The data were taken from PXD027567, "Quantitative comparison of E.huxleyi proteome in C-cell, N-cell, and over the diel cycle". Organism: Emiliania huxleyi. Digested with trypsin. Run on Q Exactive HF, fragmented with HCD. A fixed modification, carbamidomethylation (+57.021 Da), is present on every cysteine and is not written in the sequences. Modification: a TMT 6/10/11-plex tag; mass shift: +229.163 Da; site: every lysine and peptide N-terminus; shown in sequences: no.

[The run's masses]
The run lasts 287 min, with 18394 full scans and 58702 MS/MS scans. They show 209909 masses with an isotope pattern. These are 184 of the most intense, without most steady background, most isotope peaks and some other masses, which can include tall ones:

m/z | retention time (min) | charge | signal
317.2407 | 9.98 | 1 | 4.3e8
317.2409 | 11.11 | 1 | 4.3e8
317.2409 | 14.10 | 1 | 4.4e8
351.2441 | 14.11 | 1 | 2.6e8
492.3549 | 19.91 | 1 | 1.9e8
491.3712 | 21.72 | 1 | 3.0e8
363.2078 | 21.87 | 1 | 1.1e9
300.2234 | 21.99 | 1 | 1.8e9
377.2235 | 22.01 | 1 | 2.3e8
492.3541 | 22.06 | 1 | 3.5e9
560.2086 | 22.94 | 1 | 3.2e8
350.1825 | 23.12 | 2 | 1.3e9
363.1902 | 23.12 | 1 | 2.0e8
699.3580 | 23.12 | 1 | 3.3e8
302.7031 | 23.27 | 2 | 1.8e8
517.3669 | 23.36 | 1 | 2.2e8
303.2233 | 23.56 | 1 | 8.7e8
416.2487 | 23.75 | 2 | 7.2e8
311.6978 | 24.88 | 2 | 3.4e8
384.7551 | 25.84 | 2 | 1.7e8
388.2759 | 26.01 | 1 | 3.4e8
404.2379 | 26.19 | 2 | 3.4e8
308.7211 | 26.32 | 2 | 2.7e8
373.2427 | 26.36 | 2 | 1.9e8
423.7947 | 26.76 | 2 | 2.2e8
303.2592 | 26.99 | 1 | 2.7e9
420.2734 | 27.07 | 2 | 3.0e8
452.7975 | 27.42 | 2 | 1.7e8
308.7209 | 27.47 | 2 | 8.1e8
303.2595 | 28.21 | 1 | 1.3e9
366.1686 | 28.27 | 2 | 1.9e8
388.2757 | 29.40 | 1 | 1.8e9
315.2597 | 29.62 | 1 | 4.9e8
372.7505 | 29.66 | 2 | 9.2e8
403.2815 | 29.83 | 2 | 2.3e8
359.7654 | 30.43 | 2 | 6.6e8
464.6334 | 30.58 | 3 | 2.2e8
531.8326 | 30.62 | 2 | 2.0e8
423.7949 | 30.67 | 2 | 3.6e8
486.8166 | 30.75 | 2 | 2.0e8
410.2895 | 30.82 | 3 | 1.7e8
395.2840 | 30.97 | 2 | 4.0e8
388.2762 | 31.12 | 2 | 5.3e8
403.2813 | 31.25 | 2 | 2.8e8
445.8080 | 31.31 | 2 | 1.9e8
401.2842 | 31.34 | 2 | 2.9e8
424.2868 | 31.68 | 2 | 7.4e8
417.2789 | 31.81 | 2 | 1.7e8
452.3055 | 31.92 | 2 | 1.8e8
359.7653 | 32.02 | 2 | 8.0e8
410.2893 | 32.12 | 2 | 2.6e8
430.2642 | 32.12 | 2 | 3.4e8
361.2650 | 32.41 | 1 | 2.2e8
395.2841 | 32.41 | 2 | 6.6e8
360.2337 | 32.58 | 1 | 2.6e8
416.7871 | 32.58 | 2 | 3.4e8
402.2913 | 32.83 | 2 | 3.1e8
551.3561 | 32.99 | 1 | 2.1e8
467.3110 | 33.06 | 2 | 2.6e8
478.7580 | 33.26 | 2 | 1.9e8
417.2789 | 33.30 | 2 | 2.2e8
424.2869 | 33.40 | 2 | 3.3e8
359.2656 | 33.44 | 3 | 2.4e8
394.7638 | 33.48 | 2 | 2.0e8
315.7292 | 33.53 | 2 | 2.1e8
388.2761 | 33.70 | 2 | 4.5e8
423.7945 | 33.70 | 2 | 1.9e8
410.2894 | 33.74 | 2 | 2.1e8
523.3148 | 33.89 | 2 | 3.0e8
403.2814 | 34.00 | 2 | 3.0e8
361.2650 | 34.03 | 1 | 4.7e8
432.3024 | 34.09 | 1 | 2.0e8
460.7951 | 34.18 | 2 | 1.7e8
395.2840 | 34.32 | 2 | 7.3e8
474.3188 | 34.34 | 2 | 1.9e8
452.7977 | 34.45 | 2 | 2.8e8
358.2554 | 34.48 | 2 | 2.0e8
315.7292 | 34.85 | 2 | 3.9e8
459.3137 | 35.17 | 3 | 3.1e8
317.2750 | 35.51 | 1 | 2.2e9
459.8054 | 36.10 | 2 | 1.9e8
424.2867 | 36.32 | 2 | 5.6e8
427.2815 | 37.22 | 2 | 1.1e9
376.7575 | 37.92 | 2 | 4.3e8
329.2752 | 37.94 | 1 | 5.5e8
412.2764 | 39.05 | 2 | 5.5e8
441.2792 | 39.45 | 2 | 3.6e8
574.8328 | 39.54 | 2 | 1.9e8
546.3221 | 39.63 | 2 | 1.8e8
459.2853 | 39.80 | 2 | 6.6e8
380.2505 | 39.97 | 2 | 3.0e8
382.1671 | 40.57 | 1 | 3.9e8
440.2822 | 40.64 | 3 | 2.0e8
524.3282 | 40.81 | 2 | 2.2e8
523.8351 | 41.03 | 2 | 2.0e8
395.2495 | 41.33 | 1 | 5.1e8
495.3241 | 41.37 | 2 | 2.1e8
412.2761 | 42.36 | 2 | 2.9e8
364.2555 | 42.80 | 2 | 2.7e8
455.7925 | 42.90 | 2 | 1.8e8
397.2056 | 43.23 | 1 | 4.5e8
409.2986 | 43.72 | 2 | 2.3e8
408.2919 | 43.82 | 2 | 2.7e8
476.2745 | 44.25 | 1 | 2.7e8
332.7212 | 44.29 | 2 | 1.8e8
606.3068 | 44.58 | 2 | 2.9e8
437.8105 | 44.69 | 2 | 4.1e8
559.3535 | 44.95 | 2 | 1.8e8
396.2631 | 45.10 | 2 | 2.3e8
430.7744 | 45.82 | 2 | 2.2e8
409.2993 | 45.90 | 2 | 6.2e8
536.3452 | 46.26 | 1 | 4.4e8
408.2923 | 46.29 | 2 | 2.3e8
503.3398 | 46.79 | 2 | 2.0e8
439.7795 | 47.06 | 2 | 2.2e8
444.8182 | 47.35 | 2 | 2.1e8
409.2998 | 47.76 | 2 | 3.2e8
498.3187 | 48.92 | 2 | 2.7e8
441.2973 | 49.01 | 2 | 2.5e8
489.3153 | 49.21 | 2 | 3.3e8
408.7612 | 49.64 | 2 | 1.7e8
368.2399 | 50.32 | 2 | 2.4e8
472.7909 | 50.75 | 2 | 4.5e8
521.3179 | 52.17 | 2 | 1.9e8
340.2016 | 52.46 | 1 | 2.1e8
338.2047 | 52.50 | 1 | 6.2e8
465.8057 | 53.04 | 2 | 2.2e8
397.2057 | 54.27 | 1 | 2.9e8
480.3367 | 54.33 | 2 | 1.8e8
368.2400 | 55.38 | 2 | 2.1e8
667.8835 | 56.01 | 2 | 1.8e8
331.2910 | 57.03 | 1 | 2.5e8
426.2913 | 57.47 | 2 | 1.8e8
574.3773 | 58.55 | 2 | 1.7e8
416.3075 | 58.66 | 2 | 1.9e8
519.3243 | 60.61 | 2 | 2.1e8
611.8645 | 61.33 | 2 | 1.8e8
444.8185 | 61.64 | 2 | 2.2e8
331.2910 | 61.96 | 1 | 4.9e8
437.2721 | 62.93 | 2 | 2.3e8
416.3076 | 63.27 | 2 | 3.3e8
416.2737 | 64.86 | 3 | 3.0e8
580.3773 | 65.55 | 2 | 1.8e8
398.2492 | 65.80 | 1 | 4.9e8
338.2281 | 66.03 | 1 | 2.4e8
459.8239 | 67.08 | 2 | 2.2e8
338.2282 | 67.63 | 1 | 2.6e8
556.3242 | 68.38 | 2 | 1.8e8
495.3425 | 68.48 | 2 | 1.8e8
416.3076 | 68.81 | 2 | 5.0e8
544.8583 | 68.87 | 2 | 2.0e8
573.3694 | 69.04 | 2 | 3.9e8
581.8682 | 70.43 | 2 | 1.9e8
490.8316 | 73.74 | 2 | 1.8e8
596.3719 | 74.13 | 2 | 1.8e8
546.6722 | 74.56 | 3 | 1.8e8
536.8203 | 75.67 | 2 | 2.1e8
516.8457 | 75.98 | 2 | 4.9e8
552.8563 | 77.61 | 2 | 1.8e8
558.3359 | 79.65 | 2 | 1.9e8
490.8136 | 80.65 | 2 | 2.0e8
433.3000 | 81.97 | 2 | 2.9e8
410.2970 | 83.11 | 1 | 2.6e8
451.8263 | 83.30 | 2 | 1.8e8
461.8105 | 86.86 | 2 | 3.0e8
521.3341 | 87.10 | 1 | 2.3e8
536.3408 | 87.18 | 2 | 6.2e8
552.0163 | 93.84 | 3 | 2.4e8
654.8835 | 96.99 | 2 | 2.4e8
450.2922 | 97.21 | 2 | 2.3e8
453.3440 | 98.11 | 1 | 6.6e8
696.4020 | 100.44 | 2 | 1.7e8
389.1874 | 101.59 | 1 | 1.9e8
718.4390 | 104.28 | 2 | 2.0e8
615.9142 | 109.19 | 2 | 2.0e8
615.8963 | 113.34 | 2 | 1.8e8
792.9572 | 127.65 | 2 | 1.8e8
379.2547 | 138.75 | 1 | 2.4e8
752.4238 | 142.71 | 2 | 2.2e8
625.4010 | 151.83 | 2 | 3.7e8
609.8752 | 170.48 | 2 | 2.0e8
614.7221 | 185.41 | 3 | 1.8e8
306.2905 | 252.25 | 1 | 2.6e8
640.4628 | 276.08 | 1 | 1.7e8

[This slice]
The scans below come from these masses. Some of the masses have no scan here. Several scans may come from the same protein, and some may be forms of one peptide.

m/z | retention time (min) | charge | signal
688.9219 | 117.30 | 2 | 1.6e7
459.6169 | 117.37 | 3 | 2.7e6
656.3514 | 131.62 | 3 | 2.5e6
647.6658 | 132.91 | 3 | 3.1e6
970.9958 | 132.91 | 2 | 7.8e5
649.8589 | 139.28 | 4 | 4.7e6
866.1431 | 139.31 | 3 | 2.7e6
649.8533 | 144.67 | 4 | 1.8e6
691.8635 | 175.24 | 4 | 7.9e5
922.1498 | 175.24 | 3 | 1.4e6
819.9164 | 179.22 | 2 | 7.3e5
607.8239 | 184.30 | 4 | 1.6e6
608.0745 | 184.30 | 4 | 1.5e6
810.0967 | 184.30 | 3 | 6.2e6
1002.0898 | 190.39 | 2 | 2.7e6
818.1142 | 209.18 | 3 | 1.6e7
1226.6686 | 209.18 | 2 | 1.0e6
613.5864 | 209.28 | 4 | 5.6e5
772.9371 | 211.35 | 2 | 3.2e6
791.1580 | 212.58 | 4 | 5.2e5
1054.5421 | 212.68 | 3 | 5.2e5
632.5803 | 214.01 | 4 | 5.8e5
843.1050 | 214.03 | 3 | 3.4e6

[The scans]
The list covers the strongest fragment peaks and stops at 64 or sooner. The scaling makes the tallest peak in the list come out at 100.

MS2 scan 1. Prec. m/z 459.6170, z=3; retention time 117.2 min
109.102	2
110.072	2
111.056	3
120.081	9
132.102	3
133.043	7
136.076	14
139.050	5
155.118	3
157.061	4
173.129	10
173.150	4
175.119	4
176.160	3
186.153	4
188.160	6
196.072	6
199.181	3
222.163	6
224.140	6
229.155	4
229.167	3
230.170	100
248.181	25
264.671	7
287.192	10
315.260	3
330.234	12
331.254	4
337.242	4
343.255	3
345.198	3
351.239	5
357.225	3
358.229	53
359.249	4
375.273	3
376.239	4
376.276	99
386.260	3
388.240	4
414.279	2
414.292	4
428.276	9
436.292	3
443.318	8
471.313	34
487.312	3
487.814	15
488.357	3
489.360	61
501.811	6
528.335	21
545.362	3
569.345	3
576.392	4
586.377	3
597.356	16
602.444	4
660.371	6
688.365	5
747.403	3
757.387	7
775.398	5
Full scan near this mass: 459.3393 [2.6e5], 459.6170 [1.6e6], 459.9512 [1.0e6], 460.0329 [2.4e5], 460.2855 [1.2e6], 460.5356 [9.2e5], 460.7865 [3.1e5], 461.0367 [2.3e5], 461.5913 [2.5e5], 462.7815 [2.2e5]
Interpretation: GAIGCSLIK [0.99]
Interpreted peaks: 230.170 = cleaved tag; 376.276 = y1; 489.360 = y2; 358.229 = b2; 471.313 = b3; 528.335 = b4; 330.234 = a2; 287.192 = b1; 443.318 = a3; 757.387 = b6-H2O; 133.043 = Imm-C(cam); 660.371 = a5; 688.365 = b5; 775.398 = b6; 602.444 = y3; 359.249 = y1-NH3; 747.403 = a6

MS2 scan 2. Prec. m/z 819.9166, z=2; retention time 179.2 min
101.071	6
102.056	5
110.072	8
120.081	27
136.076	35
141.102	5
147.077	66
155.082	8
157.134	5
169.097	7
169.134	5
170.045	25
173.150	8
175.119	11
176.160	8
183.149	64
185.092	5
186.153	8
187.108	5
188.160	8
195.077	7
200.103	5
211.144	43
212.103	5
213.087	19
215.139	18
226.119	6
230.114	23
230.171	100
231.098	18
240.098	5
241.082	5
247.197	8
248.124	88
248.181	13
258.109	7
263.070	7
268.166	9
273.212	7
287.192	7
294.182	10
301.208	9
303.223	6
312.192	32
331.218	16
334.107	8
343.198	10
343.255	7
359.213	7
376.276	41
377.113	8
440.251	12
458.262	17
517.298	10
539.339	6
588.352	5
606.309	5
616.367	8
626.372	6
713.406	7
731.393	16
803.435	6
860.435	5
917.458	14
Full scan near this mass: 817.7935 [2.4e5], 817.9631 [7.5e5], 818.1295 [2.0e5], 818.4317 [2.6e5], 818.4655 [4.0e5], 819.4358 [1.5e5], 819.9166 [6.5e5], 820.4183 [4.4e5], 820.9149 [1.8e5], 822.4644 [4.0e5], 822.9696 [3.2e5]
Interpretation: TWVDEGYTPLTQ [0.99]
Interpreted peaks: 230.171 = cleaved tag; 248.124 = y2; 147.077 = y1; 136.076 = Imm-Y; 312.192 = int TPL; 230.114 = y2-H2O; 231.098 = y2-NH3; 458.262 = y4; 731.393 = b4; 331.218 = b1; 917.458 = b6; 440.251 = y4-H2O; 294.182 = int TPL-H2O; 517.298 = b2; 343.198 = y3-H2O; 616.367 = b3; 303.223 = a1; 101.071 = Imm-Q; 102.056 = Imm-E; 860.435 = b5

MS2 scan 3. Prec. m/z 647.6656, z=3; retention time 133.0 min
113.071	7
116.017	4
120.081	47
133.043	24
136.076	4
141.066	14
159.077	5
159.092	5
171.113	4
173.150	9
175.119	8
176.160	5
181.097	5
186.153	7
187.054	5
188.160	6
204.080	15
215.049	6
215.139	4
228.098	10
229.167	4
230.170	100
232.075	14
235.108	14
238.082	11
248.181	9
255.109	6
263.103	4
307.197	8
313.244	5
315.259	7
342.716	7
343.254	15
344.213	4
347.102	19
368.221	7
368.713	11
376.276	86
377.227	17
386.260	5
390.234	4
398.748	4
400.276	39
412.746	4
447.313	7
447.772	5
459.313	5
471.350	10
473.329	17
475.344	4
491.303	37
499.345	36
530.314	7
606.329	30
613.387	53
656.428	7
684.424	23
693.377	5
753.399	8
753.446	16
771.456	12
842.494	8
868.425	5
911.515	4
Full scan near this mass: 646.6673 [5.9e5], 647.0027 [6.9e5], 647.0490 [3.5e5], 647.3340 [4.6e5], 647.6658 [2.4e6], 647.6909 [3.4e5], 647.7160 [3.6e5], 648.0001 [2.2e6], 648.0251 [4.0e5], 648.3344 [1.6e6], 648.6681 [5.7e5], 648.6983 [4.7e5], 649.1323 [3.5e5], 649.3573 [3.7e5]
Interpretation: IGVNASACADFDDK [0.99]
Interpreted peaks: 230.170 = cleaved tag; 376.276 = y1; 613.387 = b4; 120.081 = Imm-F; 400.276 = b2; 491.303 = y2; 499.345 = b3; 606.329 = y3; 133.043 = Imm-C(cam); 684.424 = b5; 347.102 = int CAD; 753.446 = b6-H2O; 204.080 = int AC-CO; 343.254 = b1; 141.066 = int AS-H2O; 235.108 = int DF-CO; 232.075 = int AC; 771.456 = b6; 471.350 = a3; 842.494 = b7; 753.399 = y4; 315.259 = a1; 656.428 = a5; 868.425 = y5; 159.077 = int AS; 263.103 = int DF

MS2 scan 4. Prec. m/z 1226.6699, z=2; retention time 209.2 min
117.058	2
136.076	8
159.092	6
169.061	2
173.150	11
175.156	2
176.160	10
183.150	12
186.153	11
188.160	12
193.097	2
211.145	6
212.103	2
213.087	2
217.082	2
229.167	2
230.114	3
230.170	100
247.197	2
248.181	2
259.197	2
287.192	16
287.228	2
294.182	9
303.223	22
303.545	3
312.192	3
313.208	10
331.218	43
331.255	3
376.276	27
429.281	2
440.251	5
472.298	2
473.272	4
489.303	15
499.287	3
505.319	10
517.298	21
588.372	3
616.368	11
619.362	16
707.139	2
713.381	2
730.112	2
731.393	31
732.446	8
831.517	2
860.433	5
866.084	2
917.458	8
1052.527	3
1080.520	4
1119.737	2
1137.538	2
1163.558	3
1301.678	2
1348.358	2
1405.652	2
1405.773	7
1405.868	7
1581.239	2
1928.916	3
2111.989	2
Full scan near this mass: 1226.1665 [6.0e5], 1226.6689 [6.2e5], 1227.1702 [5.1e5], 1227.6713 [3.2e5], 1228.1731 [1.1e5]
Interpretation: TWVDEGYTPLTQVINEK isolated at M+1 [0.99]
Interpreted peaks: 230.170 = cleaved tag; 331.218 = b1; 731.393 = b4; 376.276 = y1; 303.223 = a1; 517.298 = b2; 619.362 = y3; 489.303 = a2; 183.150 = int PL-CO; 616.368 = b3; 505.319 = y2; 294.182 = int TPL-H2O; 917.458 = b6; 732.446 = y4; 136.076 = Imm-Y; 159.092 = Imm-W; 211.145 = int PL; 440.251 = int PLTQ; 860.433 = b5; 1080.520 = b7; 588.372 = a3; 230.114 = int TQ; 312.192 = int TPL; 499.287 = b2-H2O; 1163.558 = b8-H2O; 1052.527 = a7; 713.381 = b4-H2O; 831.517 = y5; 212.103 = int TQ-H2O

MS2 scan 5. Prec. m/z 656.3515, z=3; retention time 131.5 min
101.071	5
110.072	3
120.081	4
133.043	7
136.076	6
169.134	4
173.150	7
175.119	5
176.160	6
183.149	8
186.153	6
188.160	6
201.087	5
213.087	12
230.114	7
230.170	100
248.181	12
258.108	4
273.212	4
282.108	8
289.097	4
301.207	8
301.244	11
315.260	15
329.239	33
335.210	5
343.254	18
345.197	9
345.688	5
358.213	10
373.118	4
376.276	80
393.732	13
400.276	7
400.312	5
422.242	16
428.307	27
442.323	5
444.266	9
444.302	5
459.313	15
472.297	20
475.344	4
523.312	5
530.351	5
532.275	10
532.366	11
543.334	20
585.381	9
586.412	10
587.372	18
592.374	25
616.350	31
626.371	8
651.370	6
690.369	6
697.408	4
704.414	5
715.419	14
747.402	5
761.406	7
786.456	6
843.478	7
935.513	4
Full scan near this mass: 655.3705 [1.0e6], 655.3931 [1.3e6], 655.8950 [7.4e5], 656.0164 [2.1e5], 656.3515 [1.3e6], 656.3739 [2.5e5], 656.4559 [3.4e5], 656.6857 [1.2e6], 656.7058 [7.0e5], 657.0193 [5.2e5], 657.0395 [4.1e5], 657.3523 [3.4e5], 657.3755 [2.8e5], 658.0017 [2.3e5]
Interpretation: AVTDVAGAELCGAM[Oxidation]K [0.99]
Interpreted peaks: 230.170 = cleaved tag; 376.276 = y1; 616.350 = b4; 587.372 = y4-CH4SO; 459.313 = y2-CH4SO; 715.419 = b5; 301.207 = b1; 400.276 = b2; 133.043 = Imm-C(cam); 843.478 = b7; 786.456 = b6; 651.370 = y4; 523.312 = y2; 530.351 = y3-CH4SO; 747.402 = y5-CH4SO; 273.212 = a1; 289.097 = int CGA; 697.408 = b5-H2O; 258.108 = int GAE

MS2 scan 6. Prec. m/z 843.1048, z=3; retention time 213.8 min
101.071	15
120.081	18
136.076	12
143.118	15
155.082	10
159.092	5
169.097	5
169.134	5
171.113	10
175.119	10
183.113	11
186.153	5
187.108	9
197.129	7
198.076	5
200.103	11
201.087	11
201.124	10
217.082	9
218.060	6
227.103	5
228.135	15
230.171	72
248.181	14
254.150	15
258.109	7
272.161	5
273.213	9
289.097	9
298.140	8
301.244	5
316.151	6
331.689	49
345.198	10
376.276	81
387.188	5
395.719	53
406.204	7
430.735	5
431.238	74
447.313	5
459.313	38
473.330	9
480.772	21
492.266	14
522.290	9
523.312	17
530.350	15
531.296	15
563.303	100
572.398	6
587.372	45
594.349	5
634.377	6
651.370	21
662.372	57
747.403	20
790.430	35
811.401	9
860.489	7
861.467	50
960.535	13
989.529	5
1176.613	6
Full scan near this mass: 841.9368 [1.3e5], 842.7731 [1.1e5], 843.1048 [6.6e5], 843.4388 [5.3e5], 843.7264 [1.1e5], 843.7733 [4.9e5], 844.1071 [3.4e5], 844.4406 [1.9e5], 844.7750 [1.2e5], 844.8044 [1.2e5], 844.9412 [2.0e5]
Relative to scan 5, this peptide measures about 560.26 Da heavier. Shared peaks include scan 5's y1, y2 and y4. Shifted by that mass: that scan's b1 to 861.467 (b6 here), b2 to 960.535 (b7 here), b4 to 1176.613 (b9 here).
Interpretation: DFAVQAVTDVAGAELCGAM[Oxidation]K [0.99]
Interpreted peaks: 563.303 = b3; 376.276 = y1; 230.171 = cleaved tag; 662.372 = b4; 861.467 = b6; 587.372 = y4-CH4SO; 459.313 = y2-CH4SO; 790.430 = b5; 651.370 = y4; 747.403 = y5-CH4SO; 120.081 = Imm-F; 523.312 = y2; 101.071 = Imm-Q; 228.135 = int VAG; 530.350 = y3-CH4SO; 254.150 = int AVT-H2O; 492.266 = b2; 960.535 = b7; 200.103 = int AGA; 345.198 = b1; 289.097 = int CGA; 811.401 = y5; 298.140 = int VTD-H2O; 258.109 = int GAE; 860.489 = y6-CH4SO; 406.204 = y5++; 1176.613 = b9; 316.151 = int VTD; 634.377 = a4; 272.161 = int AVT; 387.188 = int AVTD; 594.349 = y3; 989.529 = y7-CH4SO

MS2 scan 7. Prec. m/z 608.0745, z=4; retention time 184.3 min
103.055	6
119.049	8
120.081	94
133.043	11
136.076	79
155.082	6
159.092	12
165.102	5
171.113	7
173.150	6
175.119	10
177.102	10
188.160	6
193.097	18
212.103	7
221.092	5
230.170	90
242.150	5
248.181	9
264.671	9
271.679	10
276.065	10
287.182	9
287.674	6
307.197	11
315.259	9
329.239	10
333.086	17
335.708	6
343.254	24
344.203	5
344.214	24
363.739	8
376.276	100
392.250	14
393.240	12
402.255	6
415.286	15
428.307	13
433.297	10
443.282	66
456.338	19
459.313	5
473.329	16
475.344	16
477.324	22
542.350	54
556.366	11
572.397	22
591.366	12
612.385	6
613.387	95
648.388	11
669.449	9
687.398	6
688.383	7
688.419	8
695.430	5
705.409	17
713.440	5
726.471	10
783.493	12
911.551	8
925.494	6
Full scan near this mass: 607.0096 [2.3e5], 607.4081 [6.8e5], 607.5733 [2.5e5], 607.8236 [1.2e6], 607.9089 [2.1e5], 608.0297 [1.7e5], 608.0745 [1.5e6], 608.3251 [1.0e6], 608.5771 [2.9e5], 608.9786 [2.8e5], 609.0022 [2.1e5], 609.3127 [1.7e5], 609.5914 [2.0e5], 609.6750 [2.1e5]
Interpretation: NVVALGAGFCDGLGYGGNTK isolated at M+1 [0.99]
Interpreted peaks: 376.276 = y1; 613.387 = b4; 120.081 = Imm-F; 230.170 = cleaved tag; 136.076 = Imm-Y; 443.282 = b2; 542.350 = b3; 344.214 = b1; 477.324 = y2; 193.097 = int GY-CO; 333.086 = int CDG; 705.409 = y5; 415.286 = a2; 591.366 = y3; 783.493 = b6; 133.043 = Imm-C(cam); 648.388 = y4; 276.065 = int CD; 726.471 = b5; 287.182 = y3-H2O++; 911.551 = b8; 688.383 = y5-NH3; 171.113 = int VA; 925.494 = y7; 287.674 = y3-NH3++; 687.398 = y5-H2O; 344.203 = y5-H2O++; 221.092 = int GY; 242.150 = int ALG; 459.313 = y2-H2O

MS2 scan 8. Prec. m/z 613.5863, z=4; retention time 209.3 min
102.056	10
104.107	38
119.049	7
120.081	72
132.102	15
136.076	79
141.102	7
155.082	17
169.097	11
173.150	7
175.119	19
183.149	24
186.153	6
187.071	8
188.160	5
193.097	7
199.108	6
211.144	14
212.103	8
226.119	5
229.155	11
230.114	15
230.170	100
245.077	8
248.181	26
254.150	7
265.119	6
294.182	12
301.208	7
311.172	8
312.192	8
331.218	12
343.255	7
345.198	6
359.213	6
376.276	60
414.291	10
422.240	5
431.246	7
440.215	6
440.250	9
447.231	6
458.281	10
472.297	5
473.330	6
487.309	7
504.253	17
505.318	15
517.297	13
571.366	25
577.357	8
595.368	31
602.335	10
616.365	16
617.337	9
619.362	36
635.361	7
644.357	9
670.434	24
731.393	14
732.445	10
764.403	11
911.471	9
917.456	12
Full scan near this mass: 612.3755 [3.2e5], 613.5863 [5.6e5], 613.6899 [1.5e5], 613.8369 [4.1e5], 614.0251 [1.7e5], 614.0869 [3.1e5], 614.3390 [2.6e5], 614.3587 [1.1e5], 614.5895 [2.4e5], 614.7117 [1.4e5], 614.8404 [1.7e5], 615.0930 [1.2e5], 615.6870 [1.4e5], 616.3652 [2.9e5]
Against scan 2, the neutral mass is about 812.50 Da heavier. Recurring here: that scan's b1, b2, b3, b4 and b6.
Interpretation: TWVDEGYTPLTQVINEK [0.99]
Interpreted peaks: 230.170 = cleaved tag; 136.076 = Imm-Y; 376.276 = y1; 619.362 = y3; 616.365 = b3; 505.318 = y2; 731.393 = b4; 517.297 = b2; 331.218 = b1; 294.182 = int TPL-H2O; 917.456 = b6; 732.445 = y4; 602.335 = y3-NH3; 102.056 = Imm-E; 440.250 = int PLTQ; 312.192 = int TPL; 487.309 = y2-H2O

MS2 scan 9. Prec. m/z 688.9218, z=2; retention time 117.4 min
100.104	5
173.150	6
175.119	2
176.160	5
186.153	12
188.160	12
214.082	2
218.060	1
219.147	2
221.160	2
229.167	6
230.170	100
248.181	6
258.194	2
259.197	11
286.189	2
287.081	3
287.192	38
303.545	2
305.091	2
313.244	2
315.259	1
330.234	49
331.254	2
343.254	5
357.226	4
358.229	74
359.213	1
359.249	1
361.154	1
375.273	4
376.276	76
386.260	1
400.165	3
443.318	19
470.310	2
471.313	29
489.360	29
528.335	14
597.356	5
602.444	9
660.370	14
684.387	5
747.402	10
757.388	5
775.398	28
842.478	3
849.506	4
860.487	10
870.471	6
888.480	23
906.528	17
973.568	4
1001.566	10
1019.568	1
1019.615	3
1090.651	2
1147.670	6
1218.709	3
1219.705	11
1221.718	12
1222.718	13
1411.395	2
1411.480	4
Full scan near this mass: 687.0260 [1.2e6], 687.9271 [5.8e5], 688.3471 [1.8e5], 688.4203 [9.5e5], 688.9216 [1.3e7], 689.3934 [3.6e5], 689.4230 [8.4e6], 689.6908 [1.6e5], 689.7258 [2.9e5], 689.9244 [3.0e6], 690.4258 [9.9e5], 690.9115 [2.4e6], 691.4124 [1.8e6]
The same neutral mass as scan 1, at another charge and at about the same time. The peaks in common include scan 1's b1, b2, b3, b4, b6, y1, y2 and y3.
Interpretation: GAIGCSLIK [0.99]
Interpreted peaks: 230.170 = cleaved tag; 376.276 = y1; 358.229 = b2; 330.234 = a2; 287.192 = b1; 471.313 = b3; 489.360 = y2; 775.398 = b6; 888.480 = b7; 443.318 = a3; 906.528 = y6; 528.335 = b4; 259.197 = a1; 747.402 = a6; 1001.566 = b8; 860.487 = a7; 602.444 = y3; 870.471 = b7-H2O; 757.388 = b6-H2O; 849.506 = y5; 973.568 = a8; 287.081 = int GCS-H2O; 1019.615 = y7; 1090.651 = y8; 305.091 = int GCS; 359.249 = y1-NH3; 218.060 = int GC; 361.154 = int CSL

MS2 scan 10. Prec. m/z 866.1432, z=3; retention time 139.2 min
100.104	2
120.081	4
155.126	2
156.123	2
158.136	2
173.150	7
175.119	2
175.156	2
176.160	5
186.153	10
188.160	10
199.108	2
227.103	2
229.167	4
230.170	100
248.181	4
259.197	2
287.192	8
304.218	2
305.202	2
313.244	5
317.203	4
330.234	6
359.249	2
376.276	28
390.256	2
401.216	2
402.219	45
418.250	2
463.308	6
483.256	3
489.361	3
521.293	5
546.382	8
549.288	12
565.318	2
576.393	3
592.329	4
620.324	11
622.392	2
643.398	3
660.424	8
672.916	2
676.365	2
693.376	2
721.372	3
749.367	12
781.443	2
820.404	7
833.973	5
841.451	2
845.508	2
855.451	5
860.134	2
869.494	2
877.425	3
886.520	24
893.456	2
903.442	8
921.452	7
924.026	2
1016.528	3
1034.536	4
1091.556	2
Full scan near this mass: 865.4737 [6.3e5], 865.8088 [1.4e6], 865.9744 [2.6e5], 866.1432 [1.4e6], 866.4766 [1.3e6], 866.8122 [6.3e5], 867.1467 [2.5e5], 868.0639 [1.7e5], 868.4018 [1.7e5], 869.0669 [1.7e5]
Interpretation: GDFAEATIGCTKPENGLK isolated at M+1 [0.99]
Interpreted peaks: 230.170 = cleaved tag; 402.219 = b2; 376.276 = y1; 886.520 = y6; 749.367 = b5; 549.288 = b3; 620.324 = b4; 660.424 = y4; 903.442 = b7-H2O; 546.382 = y3; 287.192 = b1; 820.404 = b6; 921.452 = b7; 521.293 = a3; 855.451 = b12++; 120.081 = Imm-F; 592.329 = a4; 1034.536 = b8; 489.361 = y2; 721.372 = a5; 643.398 = y4-NH3; 1016.528 = b8-H2O; 781.443 = y10++; 259.197 = a1; 1091.556 = b9; 869.494 = y6-NH3; 893.456 = a7; 924.026 = y13++; 359.249 = y1-NH3; 227.103 = int PE; 676.365 = int GCTK; 672.916 = y8++; 199.108 = int PE-CO; 622.392 = y7++; 860.134 = prec-NH3+++

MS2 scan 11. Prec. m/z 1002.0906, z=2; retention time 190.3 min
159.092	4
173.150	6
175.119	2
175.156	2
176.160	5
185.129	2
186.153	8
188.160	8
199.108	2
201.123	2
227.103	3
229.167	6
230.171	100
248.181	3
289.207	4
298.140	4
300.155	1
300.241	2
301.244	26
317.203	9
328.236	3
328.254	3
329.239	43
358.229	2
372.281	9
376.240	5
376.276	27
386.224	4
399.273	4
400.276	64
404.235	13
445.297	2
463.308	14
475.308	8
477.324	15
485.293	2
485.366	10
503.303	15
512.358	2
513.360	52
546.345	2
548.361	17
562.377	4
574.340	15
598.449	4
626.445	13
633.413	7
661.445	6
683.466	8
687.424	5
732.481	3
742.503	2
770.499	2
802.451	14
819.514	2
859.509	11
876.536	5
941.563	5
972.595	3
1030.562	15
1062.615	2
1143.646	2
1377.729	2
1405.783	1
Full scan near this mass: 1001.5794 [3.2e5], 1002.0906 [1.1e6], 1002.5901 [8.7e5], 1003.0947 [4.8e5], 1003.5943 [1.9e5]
Interpretation: VALIGSGNWGSAIATK [0.99]
Interpreted peaks: 230.171 = cleaved tag; 400.276 = b2; 513.360 = b3; 329.239 = b1; 376.276 = y1; 301.244 = a1; 548.361 = y3; 477.324 = y2; 802.451 = y14++; 626.445 = b4; 859.509 = y7-NH3; 485.366 = a3; 372.281 = a2; 683.466 = b5; 661.445 = y4; 876.536 = y7; 941.563 = b8; 159.092 = Imm-W; 598.449 = a4; 732.481 = y5; 1062.615 = y8; 819.514 = y6; 1377.729 = y12; 742.503 = a6; 770.499 = b6; 185.129 = int AL

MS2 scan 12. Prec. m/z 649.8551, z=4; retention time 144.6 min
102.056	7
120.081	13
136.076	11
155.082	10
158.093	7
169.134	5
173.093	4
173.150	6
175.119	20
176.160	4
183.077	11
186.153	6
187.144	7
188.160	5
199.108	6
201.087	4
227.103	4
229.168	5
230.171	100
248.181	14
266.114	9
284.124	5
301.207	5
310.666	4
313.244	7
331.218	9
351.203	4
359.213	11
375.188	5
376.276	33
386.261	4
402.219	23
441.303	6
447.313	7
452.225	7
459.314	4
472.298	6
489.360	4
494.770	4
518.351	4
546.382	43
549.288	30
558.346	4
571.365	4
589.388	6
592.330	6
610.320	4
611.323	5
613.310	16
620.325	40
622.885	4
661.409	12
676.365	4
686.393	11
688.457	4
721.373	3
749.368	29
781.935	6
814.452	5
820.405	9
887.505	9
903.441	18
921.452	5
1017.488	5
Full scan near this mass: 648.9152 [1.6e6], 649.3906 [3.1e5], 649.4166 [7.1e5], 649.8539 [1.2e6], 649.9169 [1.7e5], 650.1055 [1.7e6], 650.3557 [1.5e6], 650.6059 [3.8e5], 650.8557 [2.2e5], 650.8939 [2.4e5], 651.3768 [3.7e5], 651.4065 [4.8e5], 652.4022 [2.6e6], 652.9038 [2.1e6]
Interpretation: GDFAEATIGCTKPEN[Deamidated]GLK [0.99]
Interpreted peaks: 230.171 = cleaved tag; 546.382 = y3; 620.325 = b4; 376.276 = y1; 549.288 = b3; 749.368 = b5; 402.219 = b2; 903.441 = b7-H2O; 120.081 = Imm-F; 661.409 = y4; 183.077 = int AE-H2O; 155.082 = int AT-H2O; 820.405 = b6; 887.505 = y6; 102.056 = Imm-E; 781.935 = y10++; 441.303 = int TK-H2O; 199.108 = int PE-CO; 592.330 = a4; 921.452 = b7; 201.087 = int AE; 676.365 = int GCTK; 459.314 = int TK; 622.885 = y7++; 173.093 = int AT; 227.103 = int PE; 489.360 = y2; 721.373 = a5

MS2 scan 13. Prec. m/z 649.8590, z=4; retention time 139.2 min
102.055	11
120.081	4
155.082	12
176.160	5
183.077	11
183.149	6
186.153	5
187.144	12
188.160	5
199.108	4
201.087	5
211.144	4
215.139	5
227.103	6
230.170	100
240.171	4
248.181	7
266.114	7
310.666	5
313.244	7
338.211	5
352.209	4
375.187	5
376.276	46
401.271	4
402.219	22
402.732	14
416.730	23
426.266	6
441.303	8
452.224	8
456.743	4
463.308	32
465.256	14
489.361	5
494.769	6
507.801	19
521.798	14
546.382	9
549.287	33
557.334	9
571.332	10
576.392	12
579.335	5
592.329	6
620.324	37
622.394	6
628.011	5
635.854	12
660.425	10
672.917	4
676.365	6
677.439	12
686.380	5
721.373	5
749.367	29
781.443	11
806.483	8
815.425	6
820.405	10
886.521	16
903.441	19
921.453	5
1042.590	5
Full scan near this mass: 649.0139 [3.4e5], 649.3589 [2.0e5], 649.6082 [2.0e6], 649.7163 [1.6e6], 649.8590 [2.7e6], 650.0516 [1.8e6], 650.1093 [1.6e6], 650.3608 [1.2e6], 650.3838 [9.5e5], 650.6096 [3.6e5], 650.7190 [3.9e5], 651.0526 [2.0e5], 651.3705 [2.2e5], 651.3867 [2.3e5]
Interpretation: GDFAEATIGCTKPENGLK isolated at M+1 [0.99]
Interpreted peaks: 230.170 = cleaved tag; 376.276 = y1; 620.324 = b4; 549.287 = b3; 749.367 = b5; 402.219 = b2; 903.441 = b7-H2O; 886.521 = y6; 102.055 = Imm-E; 781.443 = y10++; 820.405 = b6; 660.425 = y4; 546.382 = y3; 592.329 = a4; 676.365 = int GCTK; 622.394 = y7++; 921.453 = b7; 489.361 = y2; 721.373 = a5; 120.081 = Imm-F; 672.917 = y8++

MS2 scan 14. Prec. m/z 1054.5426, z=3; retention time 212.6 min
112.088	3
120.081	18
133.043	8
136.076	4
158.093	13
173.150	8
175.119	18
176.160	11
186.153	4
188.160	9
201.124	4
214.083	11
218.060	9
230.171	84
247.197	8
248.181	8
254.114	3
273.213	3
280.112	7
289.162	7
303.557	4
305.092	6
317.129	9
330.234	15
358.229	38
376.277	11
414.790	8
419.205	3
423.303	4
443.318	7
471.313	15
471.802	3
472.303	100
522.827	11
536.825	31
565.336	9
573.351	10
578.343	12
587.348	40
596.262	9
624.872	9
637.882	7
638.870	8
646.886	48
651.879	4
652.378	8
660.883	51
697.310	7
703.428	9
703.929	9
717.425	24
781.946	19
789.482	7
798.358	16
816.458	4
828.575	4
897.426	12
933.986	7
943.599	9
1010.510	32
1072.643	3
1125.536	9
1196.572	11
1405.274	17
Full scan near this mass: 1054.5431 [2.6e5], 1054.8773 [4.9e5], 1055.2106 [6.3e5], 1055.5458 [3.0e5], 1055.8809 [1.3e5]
Interpretation: QIKDETFLESCGVADLVTTCFGGR [0.99]
Interpreted peaks: 472.303 = b4++; 230.171 = cleaved tag; 660.883 = b7++; 587.348 = b6++; 358.229 = b1; 1010.510 = y9; 536.825 = b5++; 717.425 = b8++; 781.946 = b9++; 120.081 = Imm-F; 175.119 = y1; 798.358 = y7; 330.234 = a1; 471.313 = b2; 158.093 = y1-NH3; 897.426 = y8; 578.343 = b6-H2O++; 1196.572 = y11; 317.129 = int CGV; 943.599 = b4; 596.262 = y5; 218.060 = int CG; 1125.536 = y10; 133.043 = Imm-C(cam); 414.790 = b3++; 933.986 = b12++; 443.318 = a2; 697.310 = y6; 289.162 = y3; 305.092 = int SCG; 201.124 = int VT; 651.879 = b7-H2O++; 828.575 = b3; 816.458 = b10-H2O++; 419.205 = y4-NH3; 1072.643 = b5; 112.088 = Imm-R-NH3

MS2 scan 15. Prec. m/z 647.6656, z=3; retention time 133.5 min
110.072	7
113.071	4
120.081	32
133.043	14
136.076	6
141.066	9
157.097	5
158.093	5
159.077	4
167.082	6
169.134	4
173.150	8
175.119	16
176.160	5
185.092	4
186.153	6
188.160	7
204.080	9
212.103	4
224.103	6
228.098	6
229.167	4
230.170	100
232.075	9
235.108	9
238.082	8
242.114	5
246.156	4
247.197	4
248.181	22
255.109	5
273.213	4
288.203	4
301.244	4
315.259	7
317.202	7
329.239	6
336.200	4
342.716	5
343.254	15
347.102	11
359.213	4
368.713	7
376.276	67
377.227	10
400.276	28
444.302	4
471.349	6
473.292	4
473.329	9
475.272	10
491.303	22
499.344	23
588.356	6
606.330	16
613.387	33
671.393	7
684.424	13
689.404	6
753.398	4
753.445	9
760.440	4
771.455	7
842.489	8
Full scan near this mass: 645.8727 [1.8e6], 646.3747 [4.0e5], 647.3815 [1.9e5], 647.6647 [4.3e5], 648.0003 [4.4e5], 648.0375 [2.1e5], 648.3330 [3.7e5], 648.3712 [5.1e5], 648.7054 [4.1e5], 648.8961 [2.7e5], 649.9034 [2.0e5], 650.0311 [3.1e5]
Same precursor as scan 3. The peaks in common include scan 3's b4, b5, b6, b7, y1, y2, y3 and y4.
Interpretation: IGVNASACADFDDK [0.99]
Interpreted peaks: 230.170 = cleaved tag; 376.276 = y1; 613.387 = b4; 120.081 = Imm-F; 400.276 = b2; 499.344 = b3; 491.303 = y2; 606.330 = y3; 343.254 = b1; 133.043 = Imm-C(cam); 684.424 = b5; 347.102 = int CAD; 753.445 = b6-H2O; 232.075 = int AC; 204.080 = int AC-CO; 141.066 = int AS-H2O; 842.489 = b7; 315.259 = a1; 771.455 = b6; 471.349 = a3; 157.097 = int GV; 753.398 = y4; 246.156 = y2++; 473.292 = y2-H2O; 159.077 = int AS

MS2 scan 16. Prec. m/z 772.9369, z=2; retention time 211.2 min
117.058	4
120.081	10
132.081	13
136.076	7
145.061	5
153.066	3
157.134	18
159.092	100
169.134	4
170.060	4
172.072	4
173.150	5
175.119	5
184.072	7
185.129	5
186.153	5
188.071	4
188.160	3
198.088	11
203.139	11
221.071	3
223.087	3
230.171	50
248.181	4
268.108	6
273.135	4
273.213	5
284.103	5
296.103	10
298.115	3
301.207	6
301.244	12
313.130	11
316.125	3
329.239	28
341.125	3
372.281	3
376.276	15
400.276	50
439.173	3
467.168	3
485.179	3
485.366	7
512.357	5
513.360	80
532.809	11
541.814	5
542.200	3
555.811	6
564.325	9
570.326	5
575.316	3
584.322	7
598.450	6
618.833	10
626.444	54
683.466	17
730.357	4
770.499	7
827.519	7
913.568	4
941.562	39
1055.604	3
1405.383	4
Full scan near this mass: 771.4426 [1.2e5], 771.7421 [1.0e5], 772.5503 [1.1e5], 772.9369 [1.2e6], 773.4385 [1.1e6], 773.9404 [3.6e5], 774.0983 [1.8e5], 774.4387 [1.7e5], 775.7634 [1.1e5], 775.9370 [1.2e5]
Against scan 11, this peptide measures about 458.31 Da lighter. The peaks in common include scan 11's b1, b2, b3, b4, b5, b6 and b8. Moved by the same mass: that scan's y4 to 203.139 (y2 here).
Interpretation: VALIGSGNWGSAIA [0.70] / VAIIGSGNWGSAIA [0.25]
Interpreted peaks, taking the likeliest candidate: 159.092 = Imm-W; 513.360 = b3; 626.444 = b4; 400.276 = b2; 230.171 = cleaved tag; 941.562 = b8; 329.239 = b1; 683.466 = b5; 301.244 = a1; 203.139 = y2; 770.499 = b6; 485.366 = a3; 827.519 = b7; 598.450 = a4; 185.129 = y2-H2O; 145.061 = int GS; 913.568 = a8; 172.072 = int GN; 372.281 = a2; 316.125 = int GSGN

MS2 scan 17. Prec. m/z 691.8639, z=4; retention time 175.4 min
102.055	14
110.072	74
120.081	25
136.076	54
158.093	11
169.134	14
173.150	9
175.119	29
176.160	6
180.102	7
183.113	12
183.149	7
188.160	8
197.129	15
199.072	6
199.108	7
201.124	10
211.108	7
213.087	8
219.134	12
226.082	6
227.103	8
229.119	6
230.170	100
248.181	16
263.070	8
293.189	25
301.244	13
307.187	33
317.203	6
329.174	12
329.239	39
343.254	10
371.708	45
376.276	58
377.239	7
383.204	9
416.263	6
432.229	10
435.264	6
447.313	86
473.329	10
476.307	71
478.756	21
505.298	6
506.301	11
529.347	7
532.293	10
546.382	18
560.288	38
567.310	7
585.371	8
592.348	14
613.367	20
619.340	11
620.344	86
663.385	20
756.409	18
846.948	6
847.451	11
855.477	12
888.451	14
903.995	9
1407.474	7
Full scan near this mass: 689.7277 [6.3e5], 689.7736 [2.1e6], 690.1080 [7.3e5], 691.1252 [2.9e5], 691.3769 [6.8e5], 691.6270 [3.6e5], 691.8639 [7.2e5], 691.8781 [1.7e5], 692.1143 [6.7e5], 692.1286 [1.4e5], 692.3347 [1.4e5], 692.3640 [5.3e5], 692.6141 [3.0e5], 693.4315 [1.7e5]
Interpretation: SDGAPVVDM[Oxidation]SVLM[Oxidation]GANVANEVAK [0.90]
Interpreted peaks: 230.170 = cleaved tag; 447.313 = y2; 376.276 = y1; 560.288 = b4; 546.382 = y3; 756.409 = b6; 102.055 = Imm-E; 855.477 = b7; 532.293 = a4; 432.229 = b2; 317.203 = b1

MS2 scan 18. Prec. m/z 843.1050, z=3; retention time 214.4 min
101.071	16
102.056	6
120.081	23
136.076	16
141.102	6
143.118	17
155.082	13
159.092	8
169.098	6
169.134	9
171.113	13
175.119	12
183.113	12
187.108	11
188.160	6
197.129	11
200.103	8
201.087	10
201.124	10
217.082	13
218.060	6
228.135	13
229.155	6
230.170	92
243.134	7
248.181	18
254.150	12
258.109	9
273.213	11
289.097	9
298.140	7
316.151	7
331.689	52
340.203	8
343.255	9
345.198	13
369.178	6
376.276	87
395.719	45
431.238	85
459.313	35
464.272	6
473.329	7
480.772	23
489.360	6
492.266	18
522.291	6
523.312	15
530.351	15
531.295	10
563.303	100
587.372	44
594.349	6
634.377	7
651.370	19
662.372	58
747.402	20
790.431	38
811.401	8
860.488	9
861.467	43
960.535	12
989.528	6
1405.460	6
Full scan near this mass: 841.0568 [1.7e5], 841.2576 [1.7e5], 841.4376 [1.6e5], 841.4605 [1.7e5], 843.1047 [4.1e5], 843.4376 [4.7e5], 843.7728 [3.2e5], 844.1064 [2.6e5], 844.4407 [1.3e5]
The same precursor as scan 6. The peaks in common include that scan's b5, b6, b7, y1, y2, y3, y4 and y5.
Interpretation: DFAVQAVTDVAGAELCGAM[Oxidation]K [0.99]
Interpreted peaks: 563.303 = b3; 230.170 = cleaved tag; 376.276 = y1; 662.372 = b4; 587.372 = y4-CH4SO; 861.467 = b6; 790.431 = b5; 459.313 = y2-CH4SO; 120.081 = Imm-F; 747.402 = y5-CH4SO; 651.370 = y4; 492.266 = b2; 101.071 = Imm-Q; 530.351 = y3-CH4SO; 523.312 = y2; 345.198 = b1; 228.135 = int VAG; 960.535 = b7; 258.109 = int GAE; 860.488 = y6-CH4SO; 289.097 = int CGA; 200.103 = int AGA; 811.401 = y5; 298.140 = int VTD-H2O; 634.377 = a4; 316.151 = int VTD; 989.528 = y7-CH4SO; 594.349 = y3; 464.272 = a2; 102.056 = Imm-E

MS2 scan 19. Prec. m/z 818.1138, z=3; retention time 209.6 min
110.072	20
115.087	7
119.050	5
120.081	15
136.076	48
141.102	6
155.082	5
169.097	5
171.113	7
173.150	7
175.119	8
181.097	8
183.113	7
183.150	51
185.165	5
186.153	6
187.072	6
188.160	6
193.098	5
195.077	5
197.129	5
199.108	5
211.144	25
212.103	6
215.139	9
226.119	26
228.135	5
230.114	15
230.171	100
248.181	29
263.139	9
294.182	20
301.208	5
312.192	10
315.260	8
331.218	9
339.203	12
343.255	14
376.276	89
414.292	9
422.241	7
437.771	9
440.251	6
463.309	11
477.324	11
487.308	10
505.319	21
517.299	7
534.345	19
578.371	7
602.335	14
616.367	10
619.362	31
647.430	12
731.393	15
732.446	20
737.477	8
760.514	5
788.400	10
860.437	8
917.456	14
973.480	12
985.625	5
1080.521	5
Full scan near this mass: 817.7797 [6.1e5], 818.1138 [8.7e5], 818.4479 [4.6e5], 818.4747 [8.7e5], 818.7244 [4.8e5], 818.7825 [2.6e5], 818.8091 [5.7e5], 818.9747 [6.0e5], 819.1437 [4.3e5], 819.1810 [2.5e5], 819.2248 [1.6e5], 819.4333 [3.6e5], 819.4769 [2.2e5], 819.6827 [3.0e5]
Interpretation: TWVDEGYTPLTQVINEK isolated at M+1 [0.99]
Interpreted peaks: 230.171 = cleaved tag; 376.276 = y1; 136.076 = Imm-Y; 619.362 = y3; 505.319 = y2; 732.446 = y4; 294.182 = int TPL-H2O; 731.393 = b4; 602.335 = y3-NH3; 917.456 = b6; 312.192 = int TPL; 487.308 = y2-H2O; 616.367 = b3; 331.218 = b1; 860.437 = b5; 517.299 = b2; 440.251 = int PLTQ; 1080.521 = b7

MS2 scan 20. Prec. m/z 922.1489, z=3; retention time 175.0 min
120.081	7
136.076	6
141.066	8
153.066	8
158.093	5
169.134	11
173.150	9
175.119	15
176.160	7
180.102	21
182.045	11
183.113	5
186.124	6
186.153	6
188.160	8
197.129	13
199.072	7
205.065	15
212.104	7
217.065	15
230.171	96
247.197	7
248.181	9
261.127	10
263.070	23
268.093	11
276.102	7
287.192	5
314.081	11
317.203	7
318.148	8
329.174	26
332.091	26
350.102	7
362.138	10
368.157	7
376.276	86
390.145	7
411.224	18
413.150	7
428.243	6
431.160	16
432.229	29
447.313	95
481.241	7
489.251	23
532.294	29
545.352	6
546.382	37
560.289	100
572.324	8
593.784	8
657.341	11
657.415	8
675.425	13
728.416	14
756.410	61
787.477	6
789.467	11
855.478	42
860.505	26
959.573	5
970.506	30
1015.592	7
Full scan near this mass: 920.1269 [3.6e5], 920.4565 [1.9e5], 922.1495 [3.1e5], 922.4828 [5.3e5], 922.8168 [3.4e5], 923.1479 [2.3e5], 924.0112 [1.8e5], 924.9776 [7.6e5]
Same neutral mass as scan 17, at another charge and at about the same time. The peaks in common include that scan's b1, b2, b4, b6, b7, y1, y2 and y3.
Interpretation: SDGAPVVDM[Oxidation]SVLM[Oxidation]GANVANEVAK [0.99]
Interpreted peaks: 560.289 = b4; 230.171 = cleaved tag; 447.313 = y2; 376.276 = y1; 756.410 = b6; 855.478 = b7; 546.382 = y3; 970.506 = b8; 432.229 = b2; 532.294 = a4; 860.505 = y6; 332.091 = int DM[Oxidation]S-H2O; 263.070 = int DM[Oxidation]; 489.251 = b3; 411.224 = int PVVD; 205.065 = int M[Oxidation]G; 728.416 = a6; 197.129 = int PV; 675.425 = y4; 657.341 = b5; 789.467 = y5; 169.134 = int PV-CO; 362.138 = int VDM[Oxidation]; 261.127 = int LM[Oxidation]; 657.415 = y4-H2O; 318.148 = int LM[Oxidation]G; 390.145 = int M[Oxidation]GAN; 317.203 = b1; 276.102 = int M[Oxidation]GA; 350.102 = int DM[Oxidation]S; 959.573 = y7

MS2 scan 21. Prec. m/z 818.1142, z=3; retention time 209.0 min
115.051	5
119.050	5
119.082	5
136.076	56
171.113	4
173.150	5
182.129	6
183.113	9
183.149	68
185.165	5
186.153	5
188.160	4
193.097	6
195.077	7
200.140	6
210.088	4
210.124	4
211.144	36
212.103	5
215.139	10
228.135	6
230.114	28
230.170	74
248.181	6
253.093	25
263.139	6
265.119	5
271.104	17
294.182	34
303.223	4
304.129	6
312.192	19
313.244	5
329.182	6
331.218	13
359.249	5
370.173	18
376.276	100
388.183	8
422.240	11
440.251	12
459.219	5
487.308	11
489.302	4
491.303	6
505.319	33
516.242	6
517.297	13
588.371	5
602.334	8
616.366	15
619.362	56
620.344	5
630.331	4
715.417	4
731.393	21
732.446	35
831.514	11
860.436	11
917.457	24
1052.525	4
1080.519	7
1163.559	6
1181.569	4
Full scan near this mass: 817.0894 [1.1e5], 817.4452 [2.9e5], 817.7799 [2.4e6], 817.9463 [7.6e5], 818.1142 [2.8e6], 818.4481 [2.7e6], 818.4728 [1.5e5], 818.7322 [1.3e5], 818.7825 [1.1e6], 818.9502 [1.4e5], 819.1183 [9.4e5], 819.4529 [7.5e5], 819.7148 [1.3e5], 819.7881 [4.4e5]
Interpretation: TWVDEGYTPLTQVINEK isolated at M+1 [0.99]
Interpreted peaks: 376.276 = y1; 230.170 = cleaved tag; 183.149 = int PL-CO; 136.076 = Imm-Y; 619.362 = y3; 211.144 = int PL; 732.446 = y4; 294.182 = int TPL-H2O; 505.319 = y2; 230.114 = int TQ; 917.457 = b6; 731.393 = b4; 312.192 = int TPL; 616.366 = b3; 517.297 = b2; 331.218 = b1; 440.251 = int PLTQ; 860.436 = b5; 487.308 = y2-H2O; 831.514 = y5; 215.139 = int LT; 602.334 = y3-NH3; 1080.519 = b7; 200.140 = int QV-CO; 228.135 = int QV; 1163.559 = b8-H2O; 329.182 = int TQV; 265.119 = int YT; 212.103 = int TQ-H2O; 588.371 = a3; 359.249 = y1-NH3; 1052.525 = a7; 715.417 = y4-NH3; 1181.569 = b8; 489.302 = a2; 303.223 = a1

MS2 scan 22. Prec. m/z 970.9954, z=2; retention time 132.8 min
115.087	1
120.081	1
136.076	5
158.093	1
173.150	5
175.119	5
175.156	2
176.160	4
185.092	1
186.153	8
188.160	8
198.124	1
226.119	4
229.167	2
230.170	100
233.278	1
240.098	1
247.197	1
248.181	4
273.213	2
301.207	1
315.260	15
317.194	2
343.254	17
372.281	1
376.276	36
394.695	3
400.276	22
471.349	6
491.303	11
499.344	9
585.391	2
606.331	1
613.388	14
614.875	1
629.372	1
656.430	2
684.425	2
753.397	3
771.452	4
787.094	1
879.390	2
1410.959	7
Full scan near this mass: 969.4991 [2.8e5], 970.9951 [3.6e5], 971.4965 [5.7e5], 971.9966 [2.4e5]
The same neutral mass as scan 3, in a different charge state and at about the same time. The peaks in common include scan 3's b3, b4, b5, b6, y1, y2, y3 and y4.
Interpretation: IGVNASACADFDDK [0.99]
Interpreted peaks: 230.170 = cleaved tag; 376.276 = y1; 400.276 = b2; 343.254 = b1; 315.260 = a1; 613.388 = b4; 491.303 = y2; 499.344 = b3; 471.349 = a3; 771.452 = b6; 753.397 = y4; 585.391 = a4; 684.425 = b5; 656.430 = a5; 120.081 = Imm-F; 606.331 = y3; 372.281 = a2

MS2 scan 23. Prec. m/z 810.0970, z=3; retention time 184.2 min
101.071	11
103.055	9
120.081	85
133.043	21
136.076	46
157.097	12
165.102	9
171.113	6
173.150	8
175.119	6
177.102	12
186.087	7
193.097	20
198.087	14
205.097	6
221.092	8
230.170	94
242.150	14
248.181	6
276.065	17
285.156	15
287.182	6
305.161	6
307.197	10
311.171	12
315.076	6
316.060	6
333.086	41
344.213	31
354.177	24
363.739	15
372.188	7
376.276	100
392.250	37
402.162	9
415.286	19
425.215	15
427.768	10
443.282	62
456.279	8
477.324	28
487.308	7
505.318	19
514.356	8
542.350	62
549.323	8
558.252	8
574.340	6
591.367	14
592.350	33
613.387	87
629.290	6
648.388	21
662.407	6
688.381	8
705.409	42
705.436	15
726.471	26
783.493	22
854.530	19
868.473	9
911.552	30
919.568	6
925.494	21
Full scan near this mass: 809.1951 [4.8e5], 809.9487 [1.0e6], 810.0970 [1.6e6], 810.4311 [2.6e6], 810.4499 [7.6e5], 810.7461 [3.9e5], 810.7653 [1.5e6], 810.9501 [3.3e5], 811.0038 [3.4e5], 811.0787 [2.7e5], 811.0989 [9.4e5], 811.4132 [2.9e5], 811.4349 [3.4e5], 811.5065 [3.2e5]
Interpretation: NVVALGAGFCDGLGYGGNTK [0.99]
Interpreted peaks: 376.276 = y1; 230.170 = cleaved tag; 613.387 = b4; 120.081 = Imm-F; 542.350 = b3; 443.282 = b2; 136.076 = Imm-Y; 705.409 = y5; 333.086 = int CDG; 344.213 = b1; 911.552 = b8; 477.324 = y2; 726.471 = b5; 783.493 = b6; 925.494 = y7; 648.388 = y4; 133.043 = Imm-C(cam); 193.097 = int GY-CO; 415.286 = a2; 854.530 = b7; 276.065 = int CD; 591.367 = y3; 242.150 = int ALG; 177.102 = int GF-CO; 868.473 = y6; 688.381 = y5-NH3; 221.092 = int GY; 514.356 = a3; 186.087 = int GAG; 574.340 = y3-NH3; 287.182 = y3-H2O++; 171.113 = int VA; 205.097 = int GF

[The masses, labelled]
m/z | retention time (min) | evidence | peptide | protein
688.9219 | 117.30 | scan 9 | GAIGCSLIK | Glycerol-3-phosphate dehydrogenase [NAD(+)] (A0A7S3WNR7)
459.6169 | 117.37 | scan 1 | GAIGCSLIK | Glycerol-3-phosphate dehydrogenase [NAD(+)] (A0A7S3WNR7)
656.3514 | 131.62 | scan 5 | AVTDVAGAELCGAM[Oxidation]K | Glycerol-3-phosphate dehydrogenase [NAD(+)] (A0A7S3WNR7)
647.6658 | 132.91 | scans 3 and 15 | IGVNASACADFDDK | Glycerol-3-phosphate dehydrogenase [NAD(+)] (A0A7S3WNR7)
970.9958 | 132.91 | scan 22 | IGVNASACADFDDK | Glycerol-3-phosphate dehydrogenase [NAD(+)] (A0A7S3WNR7)
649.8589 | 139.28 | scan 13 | GDFAEATIGCTKPENGLK isolated at M+1 | Glycerol-3-phosphate dehydrogenase [NAD(+)] (A0A7S3WNR7)
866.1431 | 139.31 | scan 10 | GDFAEATIGCTKPENGLK isolated at M+1 | Glycerol-3-phosphate dehydrogenase [NAD(+)] (A0A7S3WNR7)
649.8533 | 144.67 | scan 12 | GDFAEATIGCTKPEN[Deamidated]GLK | Glycerol-3-phosphate dehydrogenase [NAD(+)] (A0A7S3WNR7)
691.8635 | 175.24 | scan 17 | SDGAPVVDM[Oxidation]SVLM[Oxidation]GANVANEVAK | Glycerol-3-phosphate dehydrogenase [NAD(+)] (A0A7S3WNR7)
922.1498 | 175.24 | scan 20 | SDGAPVVDM[Oxidation]SVLM[Oxidation]GANVANEVAK | Glycerol-3-phosphate dehydrogenase [NAD(+)] (A0A7S3WNR7)
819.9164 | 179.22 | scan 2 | TWVDEGYTPLTQ | Glycerol-3-phosphate dehydrogenase [NAD(+)] (A0A7S3WNR7)
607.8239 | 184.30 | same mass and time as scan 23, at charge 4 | NVVALGAGFCDGLGYGGNTK | Glycerol-3-phosphate dehydrogenase [NAD(+)] (A0A7S3WNR7)
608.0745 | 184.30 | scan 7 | NVVALGAGFCDGLGYGGNTK isolated at M+1 | Glycerol-3-phosphate dehydrogenase [NAD(+)] (A0A7S3WNR7)
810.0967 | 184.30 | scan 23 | NVVALGAGFCDGLGYGGNTK | Glycerol-3-phosphate dehydrogenase [NAD(+)] (A0A7S3WNR7)
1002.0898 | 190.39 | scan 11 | VALIGSGNWGSAIATK | Glycerol-3-phosphate dehydrogenase [NAD(+)] (A0A7S3WNR7)
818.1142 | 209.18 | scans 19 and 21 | TWVDEGYTPLTQVINEK isolated at M+1 | Glycerol-3-phosphate dehydrogenase [NAD(+)] (A0A7S3WNR7)
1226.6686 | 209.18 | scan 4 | TWVDEGYTPLTQVINEK isolated at M+1 | Glycerol-3-phosphate dehydrogenase [NAD(+)] (A0A7S3WNR7)
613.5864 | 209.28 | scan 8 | TWVDEGYTPLTQVINEK | Glycerol-3-phosphate dehydrogenase [NAD(+)] (A0A7S3WNR7)
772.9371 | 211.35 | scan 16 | VALIGSGNWGSAIA (I or L uncertain) | Glycerol-3-phosphate dehydrogenase [NAD(+)] (A0A7S3WNR7)
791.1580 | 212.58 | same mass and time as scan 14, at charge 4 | QIKDETFLESCGVADLVTTCFGGR | Glycerol-3-phosphate dehydrogenase [NAD(+)] (A0A7S3WNR7)
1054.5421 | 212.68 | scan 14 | QIKDETFLESCGVADLVTTCFGGR | Glycerol-3-phosphate dehydrogenase [NAD(+)] (A0A7S3WNR7)
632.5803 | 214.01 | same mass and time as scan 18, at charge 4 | DFAVQAVTDVAGAELCGAM[Oxidation]K | Glycerol-3-phosphate dehydrogenase [NAD(+)] (A0A7S3WNR7)
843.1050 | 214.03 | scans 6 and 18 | DFAVQAVTDVAGAELCGAM[Oxidation]K | Glycerol-3-phosphate dehydrogenase [NAD(+)] (A0A7S3WNR7)

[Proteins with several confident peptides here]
- Scans 1, 2, 3, 4, 5, 6, 7, 8, 9, 10, 11, 12, 13, 14, 15, 16, 17, 18, 19, 20, 21, 22 and 23: 12 peptides of Glycerol-3-phosphate dehydrogenase [NAD(+)] (EHUX00137_LOCUS27925, A0A7S3WNR7). These scans cover residues 18-47, 78-94, 149-157, 183-223, 232-271 and 294-317 of its 400 residues.